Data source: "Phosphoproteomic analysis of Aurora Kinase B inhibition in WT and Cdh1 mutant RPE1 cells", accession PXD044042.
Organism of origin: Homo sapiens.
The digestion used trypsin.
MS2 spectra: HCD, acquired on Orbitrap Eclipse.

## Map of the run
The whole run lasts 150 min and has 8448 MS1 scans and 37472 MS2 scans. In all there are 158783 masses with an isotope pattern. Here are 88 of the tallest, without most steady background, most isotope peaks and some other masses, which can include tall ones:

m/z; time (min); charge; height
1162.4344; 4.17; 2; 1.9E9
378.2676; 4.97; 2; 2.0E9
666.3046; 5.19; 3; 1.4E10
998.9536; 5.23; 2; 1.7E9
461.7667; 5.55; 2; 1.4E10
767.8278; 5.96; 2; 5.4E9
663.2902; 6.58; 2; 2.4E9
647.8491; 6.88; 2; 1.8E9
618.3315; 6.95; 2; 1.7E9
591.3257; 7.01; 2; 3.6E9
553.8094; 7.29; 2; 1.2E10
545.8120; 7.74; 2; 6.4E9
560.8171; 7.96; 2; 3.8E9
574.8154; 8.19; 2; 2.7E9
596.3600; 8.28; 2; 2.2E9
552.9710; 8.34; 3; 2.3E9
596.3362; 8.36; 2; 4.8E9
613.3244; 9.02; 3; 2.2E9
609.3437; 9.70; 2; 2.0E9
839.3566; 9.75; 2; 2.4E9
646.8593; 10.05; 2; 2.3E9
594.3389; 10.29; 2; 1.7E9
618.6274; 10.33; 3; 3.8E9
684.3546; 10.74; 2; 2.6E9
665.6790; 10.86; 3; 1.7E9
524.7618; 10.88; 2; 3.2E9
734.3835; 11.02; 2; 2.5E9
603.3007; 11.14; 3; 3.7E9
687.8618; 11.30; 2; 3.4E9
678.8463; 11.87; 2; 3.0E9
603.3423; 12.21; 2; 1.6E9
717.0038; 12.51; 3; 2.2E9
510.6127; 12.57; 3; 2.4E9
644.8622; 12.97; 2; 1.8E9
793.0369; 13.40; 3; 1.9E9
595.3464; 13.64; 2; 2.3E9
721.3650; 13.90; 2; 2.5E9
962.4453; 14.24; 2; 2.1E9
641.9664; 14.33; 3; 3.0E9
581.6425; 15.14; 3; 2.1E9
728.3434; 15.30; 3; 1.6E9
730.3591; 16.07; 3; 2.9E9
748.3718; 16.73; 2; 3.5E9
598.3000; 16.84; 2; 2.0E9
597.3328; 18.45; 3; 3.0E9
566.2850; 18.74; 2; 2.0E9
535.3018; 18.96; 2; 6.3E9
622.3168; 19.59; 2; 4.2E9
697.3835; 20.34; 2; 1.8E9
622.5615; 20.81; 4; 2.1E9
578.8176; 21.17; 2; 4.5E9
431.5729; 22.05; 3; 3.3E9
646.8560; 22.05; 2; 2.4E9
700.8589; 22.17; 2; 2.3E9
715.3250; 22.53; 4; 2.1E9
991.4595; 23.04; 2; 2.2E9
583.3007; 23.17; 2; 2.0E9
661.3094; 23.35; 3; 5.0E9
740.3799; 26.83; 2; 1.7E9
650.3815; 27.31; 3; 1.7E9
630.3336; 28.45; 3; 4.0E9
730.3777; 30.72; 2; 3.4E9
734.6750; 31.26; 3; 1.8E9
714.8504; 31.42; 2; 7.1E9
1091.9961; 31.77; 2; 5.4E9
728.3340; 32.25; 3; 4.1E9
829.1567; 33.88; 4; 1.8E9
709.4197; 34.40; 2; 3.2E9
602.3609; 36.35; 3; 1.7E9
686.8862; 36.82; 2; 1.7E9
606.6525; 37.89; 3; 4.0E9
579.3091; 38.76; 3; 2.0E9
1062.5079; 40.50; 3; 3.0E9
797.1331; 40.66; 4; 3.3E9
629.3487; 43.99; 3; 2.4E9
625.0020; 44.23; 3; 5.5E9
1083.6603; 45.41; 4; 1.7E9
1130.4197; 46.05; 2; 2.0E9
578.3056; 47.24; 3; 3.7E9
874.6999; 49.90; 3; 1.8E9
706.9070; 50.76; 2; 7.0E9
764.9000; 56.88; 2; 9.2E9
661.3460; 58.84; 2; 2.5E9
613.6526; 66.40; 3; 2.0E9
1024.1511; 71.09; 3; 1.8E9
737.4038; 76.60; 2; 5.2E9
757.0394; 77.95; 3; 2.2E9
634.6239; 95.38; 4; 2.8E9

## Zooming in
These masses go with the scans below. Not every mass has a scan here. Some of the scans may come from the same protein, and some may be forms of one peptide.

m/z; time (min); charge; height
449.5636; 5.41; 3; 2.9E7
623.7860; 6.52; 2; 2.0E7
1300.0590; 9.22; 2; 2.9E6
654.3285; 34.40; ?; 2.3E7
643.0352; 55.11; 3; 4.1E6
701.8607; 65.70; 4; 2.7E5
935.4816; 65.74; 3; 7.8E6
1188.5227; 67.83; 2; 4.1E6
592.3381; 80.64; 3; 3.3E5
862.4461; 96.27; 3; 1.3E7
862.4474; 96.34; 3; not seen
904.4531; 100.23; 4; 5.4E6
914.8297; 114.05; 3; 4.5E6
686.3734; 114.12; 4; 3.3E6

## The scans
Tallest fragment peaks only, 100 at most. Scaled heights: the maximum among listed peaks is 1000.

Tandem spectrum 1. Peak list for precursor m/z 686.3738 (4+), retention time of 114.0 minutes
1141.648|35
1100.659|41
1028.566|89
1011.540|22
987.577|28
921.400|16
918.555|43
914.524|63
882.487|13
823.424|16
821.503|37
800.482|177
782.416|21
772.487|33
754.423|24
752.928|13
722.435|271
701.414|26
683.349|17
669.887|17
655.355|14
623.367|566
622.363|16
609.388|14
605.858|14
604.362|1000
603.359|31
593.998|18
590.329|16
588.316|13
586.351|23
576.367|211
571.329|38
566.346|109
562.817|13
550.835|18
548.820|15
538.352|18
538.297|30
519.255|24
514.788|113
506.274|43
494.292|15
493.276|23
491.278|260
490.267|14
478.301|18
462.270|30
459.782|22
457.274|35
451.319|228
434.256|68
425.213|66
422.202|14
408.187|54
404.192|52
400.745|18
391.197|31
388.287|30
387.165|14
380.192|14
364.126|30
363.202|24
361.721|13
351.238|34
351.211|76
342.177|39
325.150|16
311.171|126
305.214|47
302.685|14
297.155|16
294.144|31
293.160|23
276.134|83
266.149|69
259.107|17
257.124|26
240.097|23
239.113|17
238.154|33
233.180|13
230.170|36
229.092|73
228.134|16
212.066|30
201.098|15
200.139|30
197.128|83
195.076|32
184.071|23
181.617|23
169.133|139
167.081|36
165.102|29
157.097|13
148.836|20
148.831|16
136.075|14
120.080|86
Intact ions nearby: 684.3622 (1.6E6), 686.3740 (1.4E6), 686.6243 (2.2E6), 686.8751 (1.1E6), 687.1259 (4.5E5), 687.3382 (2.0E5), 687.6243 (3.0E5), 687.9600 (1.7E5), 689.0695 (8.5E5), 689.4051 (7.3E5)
Annotated peaks: y1+ +K[TMTpro] = 451.319 | y2+ +D = 566.346 | y3+ +G = 623.367 | y4+ +V = 722.435 | y4++ = 361.721 | y5+ +V = 821.503 | y6+ +P = 918.555 | y6++ = 459.782 | b1+ +[TMTpro]-E = 434.256 | b2+ +G = 491.278 | b3+ +L = 604.362 | b4+ +P = 701.414 | b5+ +V = 800.482 | b6+ +N = 914.524 | b7+ +N = 1028.566 | b8+ +I = 1141.648 | y7-H3PO4+ = 987.577 | y7-H3PO4++ = 494.292 | y8-H3PO4+ = 1100.659 | y8-H3PO4++ = 550.835 | b3-H2O+ = 586.351 | b7-NH3+ = 1011.540 | a3+ = 576.367 | a5+ = 772.487 | int VG = 157.097 | int PV-CO = 169.133 | int PV = 197.128 | int NI-CO = 200.139 | int NN-CO = 201.098 | int NI = 228.134 | int NN = 229.092 | int QQ = 257.124 | int FQ = 276.134 | int PVN = 311.171 | int NNI = 342.177 | int S[Phospho]PV = 364.126 | int FQQ = 404.192 | int PVNN = 425.213 | int PVNNI = 538.297 | imm(F) = 120.080 | intact tag = 305.214
Possible peptides:
* [TMTpro]-EGLPVNNIFQQIS[Phospho]PVVGDK[TMTpro] (confidence 99%)
From: Mediator of RNA polymerase II transcription subunit 16 (MED16, Q9Y2X0)

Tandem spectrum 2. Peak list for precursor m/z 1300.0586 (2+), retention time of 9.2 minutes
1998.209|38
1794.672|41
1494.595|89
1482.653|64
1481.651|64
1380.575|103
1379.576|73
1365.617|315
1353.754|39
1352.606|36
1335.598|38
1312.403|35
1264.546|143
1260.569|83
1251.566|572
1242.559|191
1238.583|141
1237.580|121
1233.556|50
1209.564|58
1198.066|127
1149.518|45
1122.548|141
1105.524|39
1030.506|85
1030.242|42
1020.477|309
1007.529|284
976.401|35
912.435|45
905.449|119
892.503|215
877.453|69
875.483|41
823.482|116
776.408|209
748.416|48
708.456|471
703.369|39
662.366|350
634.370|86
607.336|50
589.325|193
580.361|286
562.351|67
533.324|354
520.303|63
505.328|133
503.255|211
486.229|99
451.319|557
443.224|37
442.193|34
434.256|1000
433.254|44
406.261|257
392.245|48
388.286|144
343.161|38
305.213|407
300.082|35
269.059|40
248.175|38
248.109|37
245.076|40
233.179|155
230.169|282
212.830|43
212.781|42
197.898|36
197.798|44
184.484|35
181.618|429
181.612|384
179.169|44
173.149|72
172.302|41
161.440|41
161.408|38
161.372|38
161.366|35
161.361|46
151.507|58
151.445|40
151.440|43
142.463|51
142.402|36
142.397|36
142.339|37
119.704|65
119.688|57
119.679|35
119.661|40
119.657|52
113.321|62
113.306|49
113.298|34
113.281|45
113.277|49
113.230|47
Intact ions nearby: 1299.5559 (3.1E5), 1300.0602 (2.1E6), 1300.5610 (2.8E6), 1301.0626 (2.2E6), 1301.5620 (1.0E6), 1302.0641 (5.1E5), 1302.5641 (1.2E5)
Annotated peaks: none made
Possible peptides: unknown

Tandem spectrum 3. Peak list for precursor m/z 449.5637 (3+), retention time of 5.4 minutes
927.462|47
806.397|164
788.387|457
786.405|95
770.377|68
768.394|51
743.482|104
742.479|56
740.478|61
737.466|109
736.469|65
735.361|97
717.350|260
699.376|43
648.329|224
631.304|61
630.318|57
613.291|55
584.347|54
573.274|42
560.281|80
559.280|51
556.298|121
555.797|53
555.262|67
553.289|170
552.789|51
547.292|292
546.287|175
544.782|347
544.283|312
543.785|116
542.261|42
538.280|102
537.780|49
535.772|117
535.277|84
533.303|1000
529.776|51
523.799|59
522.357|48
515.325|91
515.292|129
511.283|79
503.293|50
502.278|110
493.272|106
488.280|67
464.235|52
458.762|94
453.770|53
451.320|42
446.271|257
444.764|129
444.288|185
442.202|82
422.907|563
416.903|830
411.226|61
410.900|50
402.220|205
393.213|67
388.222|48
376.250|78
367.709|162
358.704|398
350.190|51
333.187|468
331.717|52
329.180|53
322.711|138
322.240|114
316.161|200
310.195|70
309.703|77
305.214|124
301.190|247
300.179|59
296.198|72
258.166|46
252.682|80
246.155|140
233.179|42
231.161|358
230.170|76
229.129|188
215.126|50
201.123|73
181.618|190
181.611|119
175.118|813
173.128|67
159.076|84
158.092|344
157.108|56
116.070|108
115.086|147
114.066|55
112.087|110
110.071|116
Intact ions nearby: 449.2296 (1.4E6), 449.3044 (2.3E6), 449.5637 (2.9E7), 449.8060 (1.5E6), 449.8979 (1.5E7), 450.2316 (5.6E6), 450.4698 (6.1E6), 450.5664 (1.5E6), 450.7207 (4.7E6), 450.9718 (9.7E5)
Annotated peaks: y1+ +R = 175.118 | y2+ +A = 246.155 | y3+ +S = 333.187 | y4+ +L = 446.271 | y5+ +S = 533.303 | y6+ +D = 648.329 | b1++ +[TMTpro]-R = 231.161 | y1-H2O+ = 157.108 | y1-NH3+ = 158.092 | y2-NH3+ = 229.129 | y3-NH3+ = 316.161 | y4-NH3++ = 215.126 | y5-H2O+ = 515.292 | y6-H2O+ = 630.318 | y6-NH3+ = 631.304 | y7-H3PO4+ = 717.350 | y8-H3PO4+ = 788.387 | b2-NH3+ = 515.325 | b2-NH3++ = 258.166 | b3-H3PO4++ = 301.190 | b4-H3PO4++ = 358.704 | b5-H3PO4++ = 402.220 | b5-H2O++ = 442.202 | b6-H3PO4++ = 458.762 | b7-H3PO4++ = 502.278 | b7-H2O++ = 542.261 | p-H3PO4+++ = 416.903 | int SA = 159.076 | int SL-CO = 173.128 | int SL = 201.123 | imm(R-NH3) = 112.087 | intact tag = 305.214
Possible peptides:
* [TMTpro]-RAS[Phospho]DSLSAR (confidence 99%)
From: Phospholipid-transporting ATPase IG (ATP11C, Q8NB49)

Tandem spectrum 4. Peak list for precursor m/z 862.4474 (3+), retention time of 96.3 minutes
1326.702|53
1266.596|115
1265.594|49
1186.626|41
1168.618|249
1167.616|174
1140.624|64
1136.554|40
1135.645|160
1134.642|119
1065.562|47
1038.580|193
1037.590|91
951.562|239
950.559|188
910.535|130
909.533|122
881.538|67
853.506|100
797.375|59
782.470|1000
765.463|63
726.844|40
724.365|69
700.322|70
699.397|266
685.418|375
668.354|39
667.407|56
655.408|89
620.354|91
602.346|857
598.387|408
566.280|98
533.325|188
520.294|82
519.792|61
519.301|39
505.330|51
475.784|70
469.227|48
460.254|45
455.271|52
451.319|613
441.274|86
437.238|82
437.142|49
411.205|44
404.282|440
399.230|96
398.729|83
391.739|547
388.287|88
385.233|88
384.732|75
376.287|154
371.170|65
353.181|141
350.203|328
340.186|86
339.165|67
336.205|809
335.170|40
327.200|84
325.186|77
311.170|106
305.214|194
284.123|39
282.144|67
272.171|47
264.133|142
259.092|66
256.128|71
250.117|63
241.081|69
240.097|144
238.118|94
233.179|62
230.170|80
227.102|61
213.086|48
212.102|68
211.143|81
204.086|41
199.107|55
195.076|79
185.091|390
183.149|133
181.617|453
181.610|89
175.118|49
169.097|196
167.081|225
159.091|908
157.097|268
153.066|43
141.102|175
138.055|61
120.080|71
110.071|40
Annotated peaks: y1+ +K[TMTpro] = 451.319 | y2+ +F = 598.387 | y3+ +S = 685.418 | y4+ +P = 782.470 | y4++ = 391.739 | y5+ +A = 853.506 | y6+ +P = 950.559 | y6++ = 475.784 | y7+ +S = 1037.590 | y7++ = 519.301 | y8+ +P = 1134.642 | b1+ +[TMTpro]-V = 404.282 | b2+ +E = 533.325 | b3+ +S[Phospho] = 700.322 | b4+ +P = 797.375 | b7+ +PLE = 1136.554 | b8+ +E = 1265.594 | y3-H2O+ = 667.407 | b3-H3PO4+ = 602.346 | b4-H3PO4+ = 699.397 | b6-H3PO4+ = 909.533 | b7-H3PO4+ = 1038.580 | b8-H3PO4+ = 1167.616 | a1+ = 376.287 | a2+ = 505.330 | int PA-CO = 141.102 | int PS-CO = 157.097 | int PS-H2O = 167.081 | int PA = 169.097 | int PL-CO = 183.149 | int PS = 185.091 | int PL = 211.143 | int SPA-H2O = 238.118 | int EE-H2O = 241.081 | int SPA = 256.128 | int EE = 259.092 | int PSP-H2O = 264.133 | int PSP = 282.144 | int PLE = 340.186 | int PSPA = 353.181 | int WPS = 371.170 | int PPLE = 437.238 | int PLEE = 469.227 | int PPLEE = 566.280 | imm(F) = 120.080 | imm(W) = 159.091 | intact tag = 305.214 | b6-H3PO4+ isotope = 910.535 | y8+ isotope = 1135.645 | b8-H3PO4+ isotope = 1168.618
Possible peptides:
* [TMTpro]-VES[Phospho]PPLEEWPSPAPSFK[TMTpro] (confidence 99%)
From: Forkhead box protein M1 (FOXM1, Q08050)

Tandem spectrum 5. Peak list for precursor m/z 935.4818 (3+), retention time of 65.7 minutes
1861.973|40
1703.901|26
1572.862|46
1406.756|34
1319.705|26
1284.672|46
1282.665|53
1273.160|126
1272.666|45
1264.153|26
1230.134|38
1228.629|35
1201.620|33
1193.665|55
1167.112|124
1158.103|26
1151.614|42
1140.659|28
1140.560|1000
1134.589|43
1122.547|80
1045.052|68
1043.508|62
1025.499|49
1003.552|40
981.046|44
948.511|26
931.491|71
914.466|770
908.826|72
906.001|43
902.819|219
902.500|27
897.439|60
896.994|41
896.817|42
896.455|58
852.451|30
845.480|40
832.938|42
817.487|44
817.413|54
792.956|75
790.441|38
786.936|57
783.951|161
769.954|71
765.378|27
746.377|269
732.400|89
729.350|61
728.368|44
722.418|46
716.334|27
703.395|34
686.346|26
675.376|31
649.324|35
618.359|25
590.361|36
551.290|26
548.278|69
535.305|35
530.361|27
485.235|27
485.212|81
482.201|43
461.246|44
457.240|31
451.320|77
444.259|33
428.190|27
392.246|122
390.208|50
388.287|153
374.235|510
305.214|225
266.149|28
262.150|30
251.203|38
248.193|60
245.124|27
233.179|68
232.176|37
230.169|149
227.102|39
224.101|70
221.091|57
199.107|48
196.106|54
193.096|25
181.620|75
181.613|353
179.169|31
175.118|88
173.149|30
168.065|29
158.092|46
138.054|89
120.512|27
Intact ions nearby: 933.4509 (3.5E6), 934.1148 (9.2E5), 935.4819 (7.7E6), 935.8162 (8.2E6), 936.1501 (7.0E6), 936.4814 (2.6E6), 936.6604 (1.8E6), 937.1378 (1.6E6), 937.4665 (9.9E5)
Annotated peaks: y1+ +R = 175.118 | y2+ +S = 262.150 | y4+ +GA = 390.208 | y5+ +A = 461.246 | y6+ +S = 548.278 | y7+ +T = 649.324 | y8+ +P = 746.377 | y9+ +A = 817.413 | y10+ +P = 914.466 | y11+ +E = 1043.508 | y12+ +P = 1140.560 | y13+ +K[TMTpro] = 1572.862 | y13++ = 786.936 | y14+ +M = 1703.901 | y14++ = 852.451 | y16+ +GT = 1861.973 | y16++ = 931.491 | y19++ +GGL = 1045.052 | y21++ +PF = 1167.112 | b3+ +[TMTpro]-S[Phospho]PF = 716.334 | b10++ = 832.938 | y1-NH3+ = 158.092 | y2-NH3+ = 245.124 | y8-H2O+ = 728.368 | y8-NH3+ = 729.350 | y10-H2O+ = 896.455 | y10-NH3+ = 897.439 | y11-H2O+ = 1025.499 | y12-H2O+ = 1122.547 | y21-H2O++ = 1158.103 | b3-H3PO4+ = 618.359 | b4-H3PO4+ = 675.376 | b5-H3PO4+ = 732.400 | b6-H3PO4+ = 845.480 | b7-H3PO4+ = 902.500 | b8-H3PO4+ = 1003.552 | b9-H3PO4+ = 1134.589 | b10-H3PO4++ = 783.951 | b12-H3PO4++ = 896.994 | b14-H3PO4++ = 981.046 | p-H3PO4+++ = 902.819 | int PT = 199.107 | int PE = 227.102 | int PAP = 266.149 | int PTSAGA = 485.235 | int K[TMTpro]P = 530.361 | int GTMK[TMTpro] = 722.418 | int MK[TMTpro]PE = 790.441 | intact tag = 305.214
Possible peptides:
* [TMTpro]-S[Phospho]PFGGLGTMK[TMTpro]PEPAPTSAGASR (confidence 99%)
From: Trinucleotide repeat-containing gene 18 protein (TNRC18, O15417)

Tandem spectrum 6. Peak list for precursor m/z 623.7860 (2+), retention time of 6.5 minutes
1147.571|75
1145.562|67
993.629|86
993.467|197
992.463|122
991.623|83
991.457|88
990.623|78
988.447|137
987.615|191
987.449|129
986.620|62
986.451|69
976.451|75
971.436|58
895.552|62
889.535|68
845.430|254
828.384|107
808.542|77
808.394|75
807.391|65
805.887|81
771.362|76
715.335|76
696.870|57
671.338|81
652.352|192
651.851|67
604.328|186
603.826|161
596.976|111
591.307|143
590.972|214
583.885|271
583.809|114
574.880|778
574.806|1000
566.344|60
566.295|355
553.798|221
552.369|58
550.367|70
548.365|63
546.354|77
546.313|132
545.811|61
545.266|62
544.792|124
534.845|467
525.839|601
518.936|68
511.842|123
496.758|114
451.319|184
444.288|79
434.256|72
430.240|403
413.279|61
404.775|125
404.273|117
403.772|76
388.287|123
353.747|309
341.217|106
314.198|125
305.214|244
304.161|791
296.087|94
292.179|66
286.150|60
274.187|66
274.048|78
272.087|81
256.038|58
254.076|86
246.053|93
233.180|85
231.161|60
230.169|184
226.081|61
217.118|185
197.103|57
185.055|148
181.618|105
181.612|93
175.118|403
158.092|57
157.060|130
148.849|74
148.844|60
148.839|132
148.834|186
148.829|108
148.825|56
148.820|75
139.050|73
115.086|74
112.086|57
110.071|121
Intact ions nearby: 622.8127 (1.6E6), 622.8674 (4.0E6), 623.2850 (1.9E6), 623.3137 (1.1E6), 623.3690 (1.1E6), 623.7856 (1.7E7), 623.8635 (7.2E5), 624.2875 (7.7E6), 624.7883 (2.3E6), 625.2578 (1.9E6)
Annotated peaks: y1+ +R = 175.118 | y2+ +E = 304.161 | b1+ +[TMTpro]-E = 434.256 | b4+ +NLS[Phospho] = 828.384 | y1-NH3+ = 158.092 | y2-H2O+ = 286.150 | y6-H3PO4+ = 715.335 | b5-H3PO4+ = 845.430 | p-H3PO4++ = 574.806 | imm(R-NH3) = 112.086 | intact tag = 305.214
Possible peptides:
* [TMTpro]-ENLS[Phospho]DER (confidence 45%)
From: Regulator of nonsense transcripts 3B (UPF3B, Q9BZI7), if the peptide is right

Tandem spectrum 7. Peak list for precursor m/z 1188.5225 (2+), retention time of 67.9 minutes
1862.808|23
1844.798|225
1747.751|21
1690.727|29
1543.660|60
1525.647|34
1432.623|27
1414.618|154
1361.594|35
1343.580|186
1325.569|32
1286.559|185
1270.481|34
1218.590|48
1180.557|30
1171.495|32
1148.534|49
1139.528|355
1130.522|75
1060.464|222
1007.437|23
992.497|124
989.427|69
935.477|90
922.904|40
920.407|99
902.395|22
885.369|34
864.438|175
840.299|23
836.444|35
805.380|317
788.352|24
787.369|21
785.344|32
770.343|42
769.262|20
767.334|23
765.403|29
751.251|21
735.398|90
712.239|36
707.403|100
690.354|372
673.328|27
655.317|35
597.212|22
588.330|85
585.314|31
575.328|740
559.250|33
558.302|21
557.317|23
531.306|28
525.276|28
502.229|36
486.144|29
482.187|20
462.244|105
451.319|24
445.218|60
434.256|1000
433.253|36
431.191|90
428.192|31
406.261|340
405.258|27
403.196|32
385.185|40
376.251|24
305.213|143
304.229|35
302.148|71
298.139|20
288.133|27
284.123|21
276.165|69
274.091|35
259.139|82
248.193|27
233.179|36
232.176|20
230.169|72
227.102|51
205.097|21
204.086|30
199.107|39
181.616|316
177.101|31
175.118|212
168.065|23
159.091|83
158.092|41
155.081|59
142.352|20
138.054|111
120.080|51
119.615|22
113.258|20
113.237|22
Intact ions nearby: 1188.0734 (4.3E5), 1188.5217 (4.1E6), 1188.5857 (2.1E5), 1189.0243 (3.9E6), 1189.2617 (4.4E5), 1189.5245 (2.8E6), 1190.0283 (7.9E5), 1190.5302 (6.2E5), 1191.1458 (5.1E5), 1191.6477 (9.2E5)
Annotated peaks: y1+ +R = 175.118 | y2+ +T = 276.165 | y3+ +W = 462.244 | y4+ +L = 575.328 | y5+ +D = 690.354 | y6+ +D = 805.380 | y7+ +D = 920.407 | b1+ +[TMTpro]-E = 434.256 | b2+ +P = 531.306 | b3+ +G = 588.330 | b4+ +F = 735.398 | b5+ +E = 864.438 | b6+ +A = 935.477 | b7+ +G = 992.497 | b9+ +PE = 1218.590 | y1-NH3+ = 158.092 | y2-NH3+ = 259.139 | y3-NH3+ = 445.218 | y4-H2O+ = 557.317 | y4-NH3+ = 558.302 | y5-NH3+ = 673.328 | y6-H2O+ = 787.369 | y6-NH3+ = 788.352 | y7-H2O+ = 902.395 | y8-H3PO4+ = 989.427 | y9-H3PO4+ = 1060.464 | y11-H3PO4+ = 1286.559 | y12-H3PO4+ = 1343.580 | y13-H3PO4+ = 1414.618 | y14-H3PO4+ = 1543.660 | y15-H3PO4+ = 1690.727 | y16-H3PO4+ = 1747.751 | y17-H3PO4+ = 1844.798 | y17-H3PO4++ = 922.904 | a1+ = 406.261 | a4+ = 707.403 | a5+ = 836.444 | p-H3PO4++ = 1139.528 | int PG = 155.081 | int GF-CO = 177.101 | int PE-CO = 199.107 | int GF = 205.097 | int PE = 227.102 | int GPE = 284.123 | int WT = 288.133 | int PEA = 298.139 | int PGF = 302.148 | int PGFE = 431.191 | int PGFEA = 502.229 | int PGFEAG = 559.250 | imm(F) = 120.080 | imm(W) = 159.091 | intact tag = 305.213
Possible peptides:
* [TMTpro]-EPGFEAGPEAS[Phospho]DDDLWTR (confidence 99%)
From: Trinucleotide repeat-containing gene 18 protein (TNRC18, O15417)

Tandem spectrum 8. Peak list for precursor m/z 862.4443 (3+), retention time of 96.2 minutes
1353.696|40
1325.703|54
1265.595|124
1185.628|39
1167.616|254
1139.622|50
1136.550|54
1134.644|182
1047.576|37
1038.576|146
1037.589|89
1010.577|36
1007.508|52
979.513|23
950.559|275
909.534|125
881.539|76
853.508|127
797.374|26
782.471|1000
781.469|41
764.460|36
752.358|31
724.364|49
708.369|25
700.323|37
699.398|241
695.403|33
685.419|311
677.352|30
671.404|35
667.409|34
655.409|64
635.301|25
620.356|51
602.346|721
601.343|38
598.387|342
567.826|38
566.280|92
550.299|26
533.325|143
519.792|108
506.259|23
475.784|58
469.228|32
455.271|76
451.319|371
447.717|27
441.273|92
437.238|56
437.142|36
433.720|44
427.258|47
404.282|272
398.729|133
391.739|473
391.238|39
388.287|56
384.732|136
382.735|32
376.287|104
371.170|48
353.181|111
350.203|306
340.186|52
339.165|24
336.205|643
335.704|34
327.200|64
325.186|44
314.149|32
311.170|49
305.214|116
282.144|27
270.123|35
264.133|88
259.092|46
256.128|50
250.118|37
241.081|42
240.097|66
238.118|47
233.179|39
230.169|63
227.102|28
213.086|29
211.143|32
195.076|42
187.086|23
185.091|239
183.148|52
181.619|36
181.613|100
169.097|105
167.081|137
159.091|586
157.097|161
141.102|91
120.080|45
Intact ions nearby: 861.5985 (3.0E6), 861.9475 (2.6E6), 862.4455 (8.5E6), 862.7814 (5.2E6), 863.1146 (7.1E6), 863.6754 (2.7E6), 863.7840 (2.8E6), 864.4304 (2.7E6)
The same precursor as scan 4 and at about the same time. The peaks in common include that scan's y3+, y4+, y4++, y5+, y6+, y6++, y7+ and y8+.
Annotated peaks: y1+ +K[TMTpro] = 451.319 | y2+ +F = 598.387 | y3+ +S = 685.419 | y4+ +P = 782.471 | y4++ = 391.739 | y5+ +A = 853.508 | y5++ = 427.258 | y6+ +P = 950.559 | y6++ = 475.784 | y7+ +S = 1037.589 | y8+ +P = 1134.644 | y8++ = 567.826 | b1+ +[TMTpro]-V = 404.282 | b2+ +E = 533.325 | b3+ +S[Phospho] = 700.323 | b4+ +P = 797.374 | b6+ +PL = 1007.508 | b7+ +E = 1136.550 | b8+ +E = 1265.595 | y3-H2O+ = 667.409 | y4-H2O+ = 764.460 | y4-H2O++ = 382.735 | b3-H3PO4+ = 602.346 | b4-H3PO4+ = 699.398 | b6-H3PO4+ = 909.534 | b7-H3PO4+ = 1038.576 | b8-H3PO4+ = 1167.616 | b9-H3PO4+ = 1353.696 | a1+ = 376.287 | a6+ = 979.513 | int PA-CO = 141.102 | int PS-CO = 157.097 | int PS-H2O = 167.081 | int PA = 169.097 | int PL-CO = 183.148 | int PS = 185.091 | int PL = 211.143 | int SPA-H2O = 238.118 | int EE-H2O = 241.081 | int SPA = 256.128 | int EE = 259.092 | int PSP-H2O = 264.133 | int PSP = 282.144 | int PLE = 340.186 | int PSPA = 353.181 | int WPS = 371.170 | int PPLE = 437.238 | int PLEE = 469.228 | int PPLEE = 566.280 | int PPLEEW = 752.358 | imm(F) = 120.080 | imm(W) = 159.091 | intact tag = 305.214
Possible peptides:
* [TMTpro]-VES[Phospho]PPLEEWPSPAPSFK[TMTpro] (confidence 99%)
From: Forkhead box protein M1 (FOXM1, Q08050)

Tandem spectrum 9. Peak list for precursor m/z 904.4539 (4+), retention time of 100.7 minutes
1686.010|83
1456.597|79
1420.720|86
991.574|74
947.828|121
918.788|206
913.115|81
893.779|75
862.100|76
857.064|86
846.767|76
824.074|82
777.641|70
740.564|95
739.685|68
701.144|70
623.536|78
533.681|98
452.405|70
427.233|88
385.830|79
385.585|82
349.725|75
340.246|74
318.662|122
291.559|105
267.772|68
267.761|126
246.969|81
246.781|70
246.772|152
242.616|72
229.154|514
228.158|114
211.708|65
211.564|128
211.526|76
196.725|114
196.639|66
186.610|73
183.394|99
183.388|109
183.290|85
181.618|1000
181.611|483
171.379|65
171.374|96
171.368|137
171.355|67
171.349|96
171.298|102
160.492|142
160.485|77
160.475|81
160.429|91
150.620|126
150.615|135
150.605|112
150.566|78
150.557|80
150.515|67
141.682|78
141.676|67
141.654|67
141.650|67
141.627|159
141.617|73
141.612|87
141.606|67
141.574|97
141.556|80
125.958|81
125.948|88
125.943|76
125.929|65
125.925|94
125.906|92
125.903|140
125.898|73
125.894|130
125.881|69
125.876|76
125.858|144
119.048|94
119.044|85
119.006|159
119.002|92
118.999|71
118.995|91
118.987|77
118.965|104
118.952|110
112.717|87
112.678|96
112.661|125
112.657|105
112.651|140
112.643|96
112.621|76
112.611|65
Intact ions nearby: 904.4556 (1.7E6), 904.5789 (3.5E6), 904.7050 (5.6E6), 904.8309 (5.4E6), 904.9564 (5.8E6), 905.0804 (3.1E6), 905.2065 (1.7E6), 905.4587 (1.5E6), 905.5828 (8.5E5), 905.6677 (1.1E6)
Annotated peaks: none made
Possible peptides: no peptide assigned

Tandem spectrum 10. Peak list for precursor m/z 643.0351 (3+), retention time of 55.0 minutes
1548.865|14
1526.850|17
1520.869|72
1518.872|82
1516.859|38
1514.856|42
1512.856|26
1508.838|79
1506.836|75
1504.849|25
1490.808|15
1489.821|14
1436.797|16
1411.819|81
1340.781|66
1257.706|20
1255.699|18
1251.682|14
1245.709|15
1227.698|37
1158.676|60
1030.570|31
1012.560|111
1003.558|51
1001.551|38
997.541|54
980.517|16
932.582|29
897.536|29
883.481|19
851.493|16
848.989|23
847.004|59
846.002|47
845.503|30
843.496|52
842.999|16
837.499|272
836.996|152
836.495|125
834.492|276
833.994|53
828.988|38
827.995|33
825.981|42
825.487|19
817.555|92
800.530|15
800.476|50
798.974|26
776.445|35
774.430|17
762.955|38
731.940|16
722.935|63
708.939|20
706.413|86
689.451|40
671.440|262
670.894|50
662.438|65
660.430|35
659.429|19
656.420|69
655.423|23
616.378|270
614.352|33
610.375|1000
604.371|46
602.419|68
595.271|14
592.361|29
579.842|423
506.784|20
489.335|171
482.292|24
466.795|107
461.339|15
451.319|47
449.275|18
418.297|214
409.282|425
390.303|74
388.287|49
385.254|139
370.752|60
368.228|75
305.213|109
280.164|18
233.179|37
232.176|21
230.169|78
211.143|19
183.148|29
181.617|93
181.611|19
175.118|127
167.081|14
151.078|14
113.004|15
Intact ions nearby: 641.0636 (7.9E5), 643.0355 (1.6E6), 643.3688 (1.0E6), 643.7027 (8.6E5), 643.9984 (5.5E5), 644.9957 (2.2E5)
Annotated peaks: y1+ +R = 175.118 | y3+ +PI = 385.254 | y4+ +K[TMTpro] = 817.555 | y4++ = 409.282 | y5+ +D = 932.582 | y5++ = 466.795 | y7+ +PE = 1158.676 | y7++ = 579.842 | b1+ +[TMTpro]-L = 418.297 | b2+ +A = 489.335 | b3+ +L = 602.419 | y3-NH3+ = 368.228 | y4-NH3+ = 800.530 | y8-H3PO4+ = 1227.698 | y8-H3PO4++ = 614.352 | y9-H3PO4+ = 1340.781 | y9-H3PO4++ = 670.894 | y10-H3PO4+ = 1411.819 | y10-H3PO4++ = 706.413 | b4-H3PO4+ = 671.440 | b6-H3PO4+ = 897.536 | b7-H3PO4+ = 1012.560 | b8-H3PO4++ = 722.935 | b10-H3PO4++ = 827.995 | a1+ = 390.303 | a2+ = 461.339 | p-H3PO4+++ = 610.375 | int PI-CO = 183.148 | int PI = 211.143 | int PEDK[TMTpro] = 774.430 | intact tag = 305.213
Possible peptides:
* [TMTpro]-LALS[Phospho]PEDK[TMTpro]PIR (confidence 99%)
From: Trinucleotide repeat-containing gene 18 protein (TNRC18, O15417)

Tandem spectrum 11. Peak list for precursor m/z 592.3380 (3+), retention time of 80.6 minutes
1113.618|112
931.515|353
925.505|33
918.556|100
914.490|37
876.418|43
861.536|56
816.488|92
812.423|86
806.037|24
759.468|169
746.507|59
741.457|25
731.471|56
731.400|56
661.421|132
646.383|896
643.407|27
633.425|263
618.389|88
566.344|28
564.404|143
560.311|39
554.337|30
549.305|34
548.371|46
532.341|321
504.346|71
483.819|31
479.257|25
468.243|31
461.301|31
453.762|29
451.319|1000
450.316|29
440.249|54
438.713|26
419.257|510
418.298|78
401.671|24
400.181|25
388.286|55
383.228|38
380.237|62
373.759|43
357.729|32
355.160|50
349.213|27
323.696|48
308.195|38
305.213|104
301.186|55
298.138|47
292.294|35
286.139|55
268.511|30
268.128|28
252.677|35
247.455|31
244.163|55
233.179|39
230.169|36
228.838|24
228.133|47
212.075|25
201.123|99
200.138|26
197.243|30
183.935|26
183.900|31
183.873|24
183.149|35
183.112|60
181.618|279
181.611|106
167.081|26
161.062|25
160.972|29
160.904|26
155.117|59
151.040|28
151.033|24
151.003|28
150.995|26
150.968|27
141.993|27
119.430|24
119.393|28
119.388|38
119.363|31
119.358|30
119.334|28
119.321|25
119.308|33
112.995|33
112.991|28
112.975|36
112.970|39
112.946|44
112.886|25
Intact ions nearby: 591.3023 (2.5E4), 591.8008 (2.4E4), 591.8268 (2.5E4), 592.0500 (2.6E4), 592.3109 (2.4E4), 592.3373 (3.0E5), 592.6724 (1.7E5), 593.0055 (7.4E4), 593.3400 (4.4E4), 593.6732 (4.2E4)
Annotated peaks: y1+ +K[TMTpro] = 451.319 | y2+ +I = 564.404 | y3+ +S[Phospho] = 731.400 | b1+ +[TMTpro]-N = 419.257 | b2+ +I = 532.341 | b3+ +N = 646.383 | b4+ +I = 759.468 | b5+ +G = 816.488 | b6+ +D = 931.515 | y3-H3PO4+ = 633.425 | y4-H3PO4+ = 746.507 | y4-H3PO4++ = 373.759 | y5-H3PO4+ = 861.536 | y6-H3PO4+ = 918.556 | b4-H2O+ = 741.457 | b6-NH3+ = 914.490 | b8-H3PO4+ = 1113.618 | a2+ = 504.346 | a3+ = 618.389 | a4+ = 731.471 | int IN-CO = 200.138 | int IN = 228.133 | int IGD = 286.139 | int NIGD = 400.181 | intact tag = 305.213
Possible peptides:
* [TMTpro]-NINIGDIS[Phospho]IK[TMTpro] (confidence 99%)
From: AP-3 complex subunit sigma-1 (AP3S1, Q92572)

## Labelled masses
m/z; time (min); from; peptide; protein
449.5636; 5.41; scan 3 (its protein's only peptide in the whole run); [TMTpro]-RAS[Phospho]DSLSAR; ATP11C (rests on one peptide)
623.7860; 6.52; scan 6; [TMTpro]-ENLS[Phospho]DER (only a guess); UPF3B, if the peptide is right
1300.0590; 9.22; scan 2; unknown; -
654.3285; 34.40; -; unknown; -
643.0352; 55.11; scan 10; [TMTpro]-LALS[Phospho]PEDK[TMTpro]PIR; TNRC18
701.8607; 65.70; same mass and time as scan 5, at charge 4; [TMTpro]-S[Phospho]PFGGLGTMK[TMTpro]PEPAPTSAGASR; TNRC18
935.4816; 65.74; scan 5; [TMTpro]-S[Phospho]PFGGLGTMK[TMTpro]PEPAPTSAGASR; TNRC18
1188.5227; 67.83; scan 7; [TMTpro]-EPGFEAGPEAS[Phospho]DDDLWTR; TNRC18
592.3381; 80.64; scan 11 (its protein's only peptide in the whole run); [TMTpro]-NINIGDIS[Phospho]IK[TMTpro]; AP3S1 (rests on one peptide)
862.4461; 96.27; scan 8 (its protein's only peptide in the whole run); [TMTpro]-VES[Phospho]PPLEEWPSPAPSFK[TMTpro]; FOXM1 (rests on one peptide)
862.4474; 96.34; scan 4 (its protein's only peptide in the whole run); [TMTpro]-VES[Phospho]PPLEEWPSPAPSFK[TMTpro]; FOXM1 (rests on one peptide)
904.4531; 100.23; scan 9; unknown; -
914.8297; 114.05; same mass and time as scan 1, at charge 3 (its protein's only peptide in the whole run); [TMTpro]-EGLPVNNIFQQIS[Phospho]PVVGDK[TMTpro]; MED16 (rests on one peptide)
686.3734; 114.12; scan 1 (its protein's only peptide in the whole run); [TMTpro]-EGLPVNNIFQQIS[Phospho]PVVGDK[TMTpro]; MED16 (rests on one peptide)

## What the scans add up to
- Scans 5, 7 and 10: 3 peptides of Trinucleotide repeat-containing gene 18 protein (TNRC18, O15417). These scans cover residues 611-632, 1124-1134 and 1979-1996 of its 2968 residues.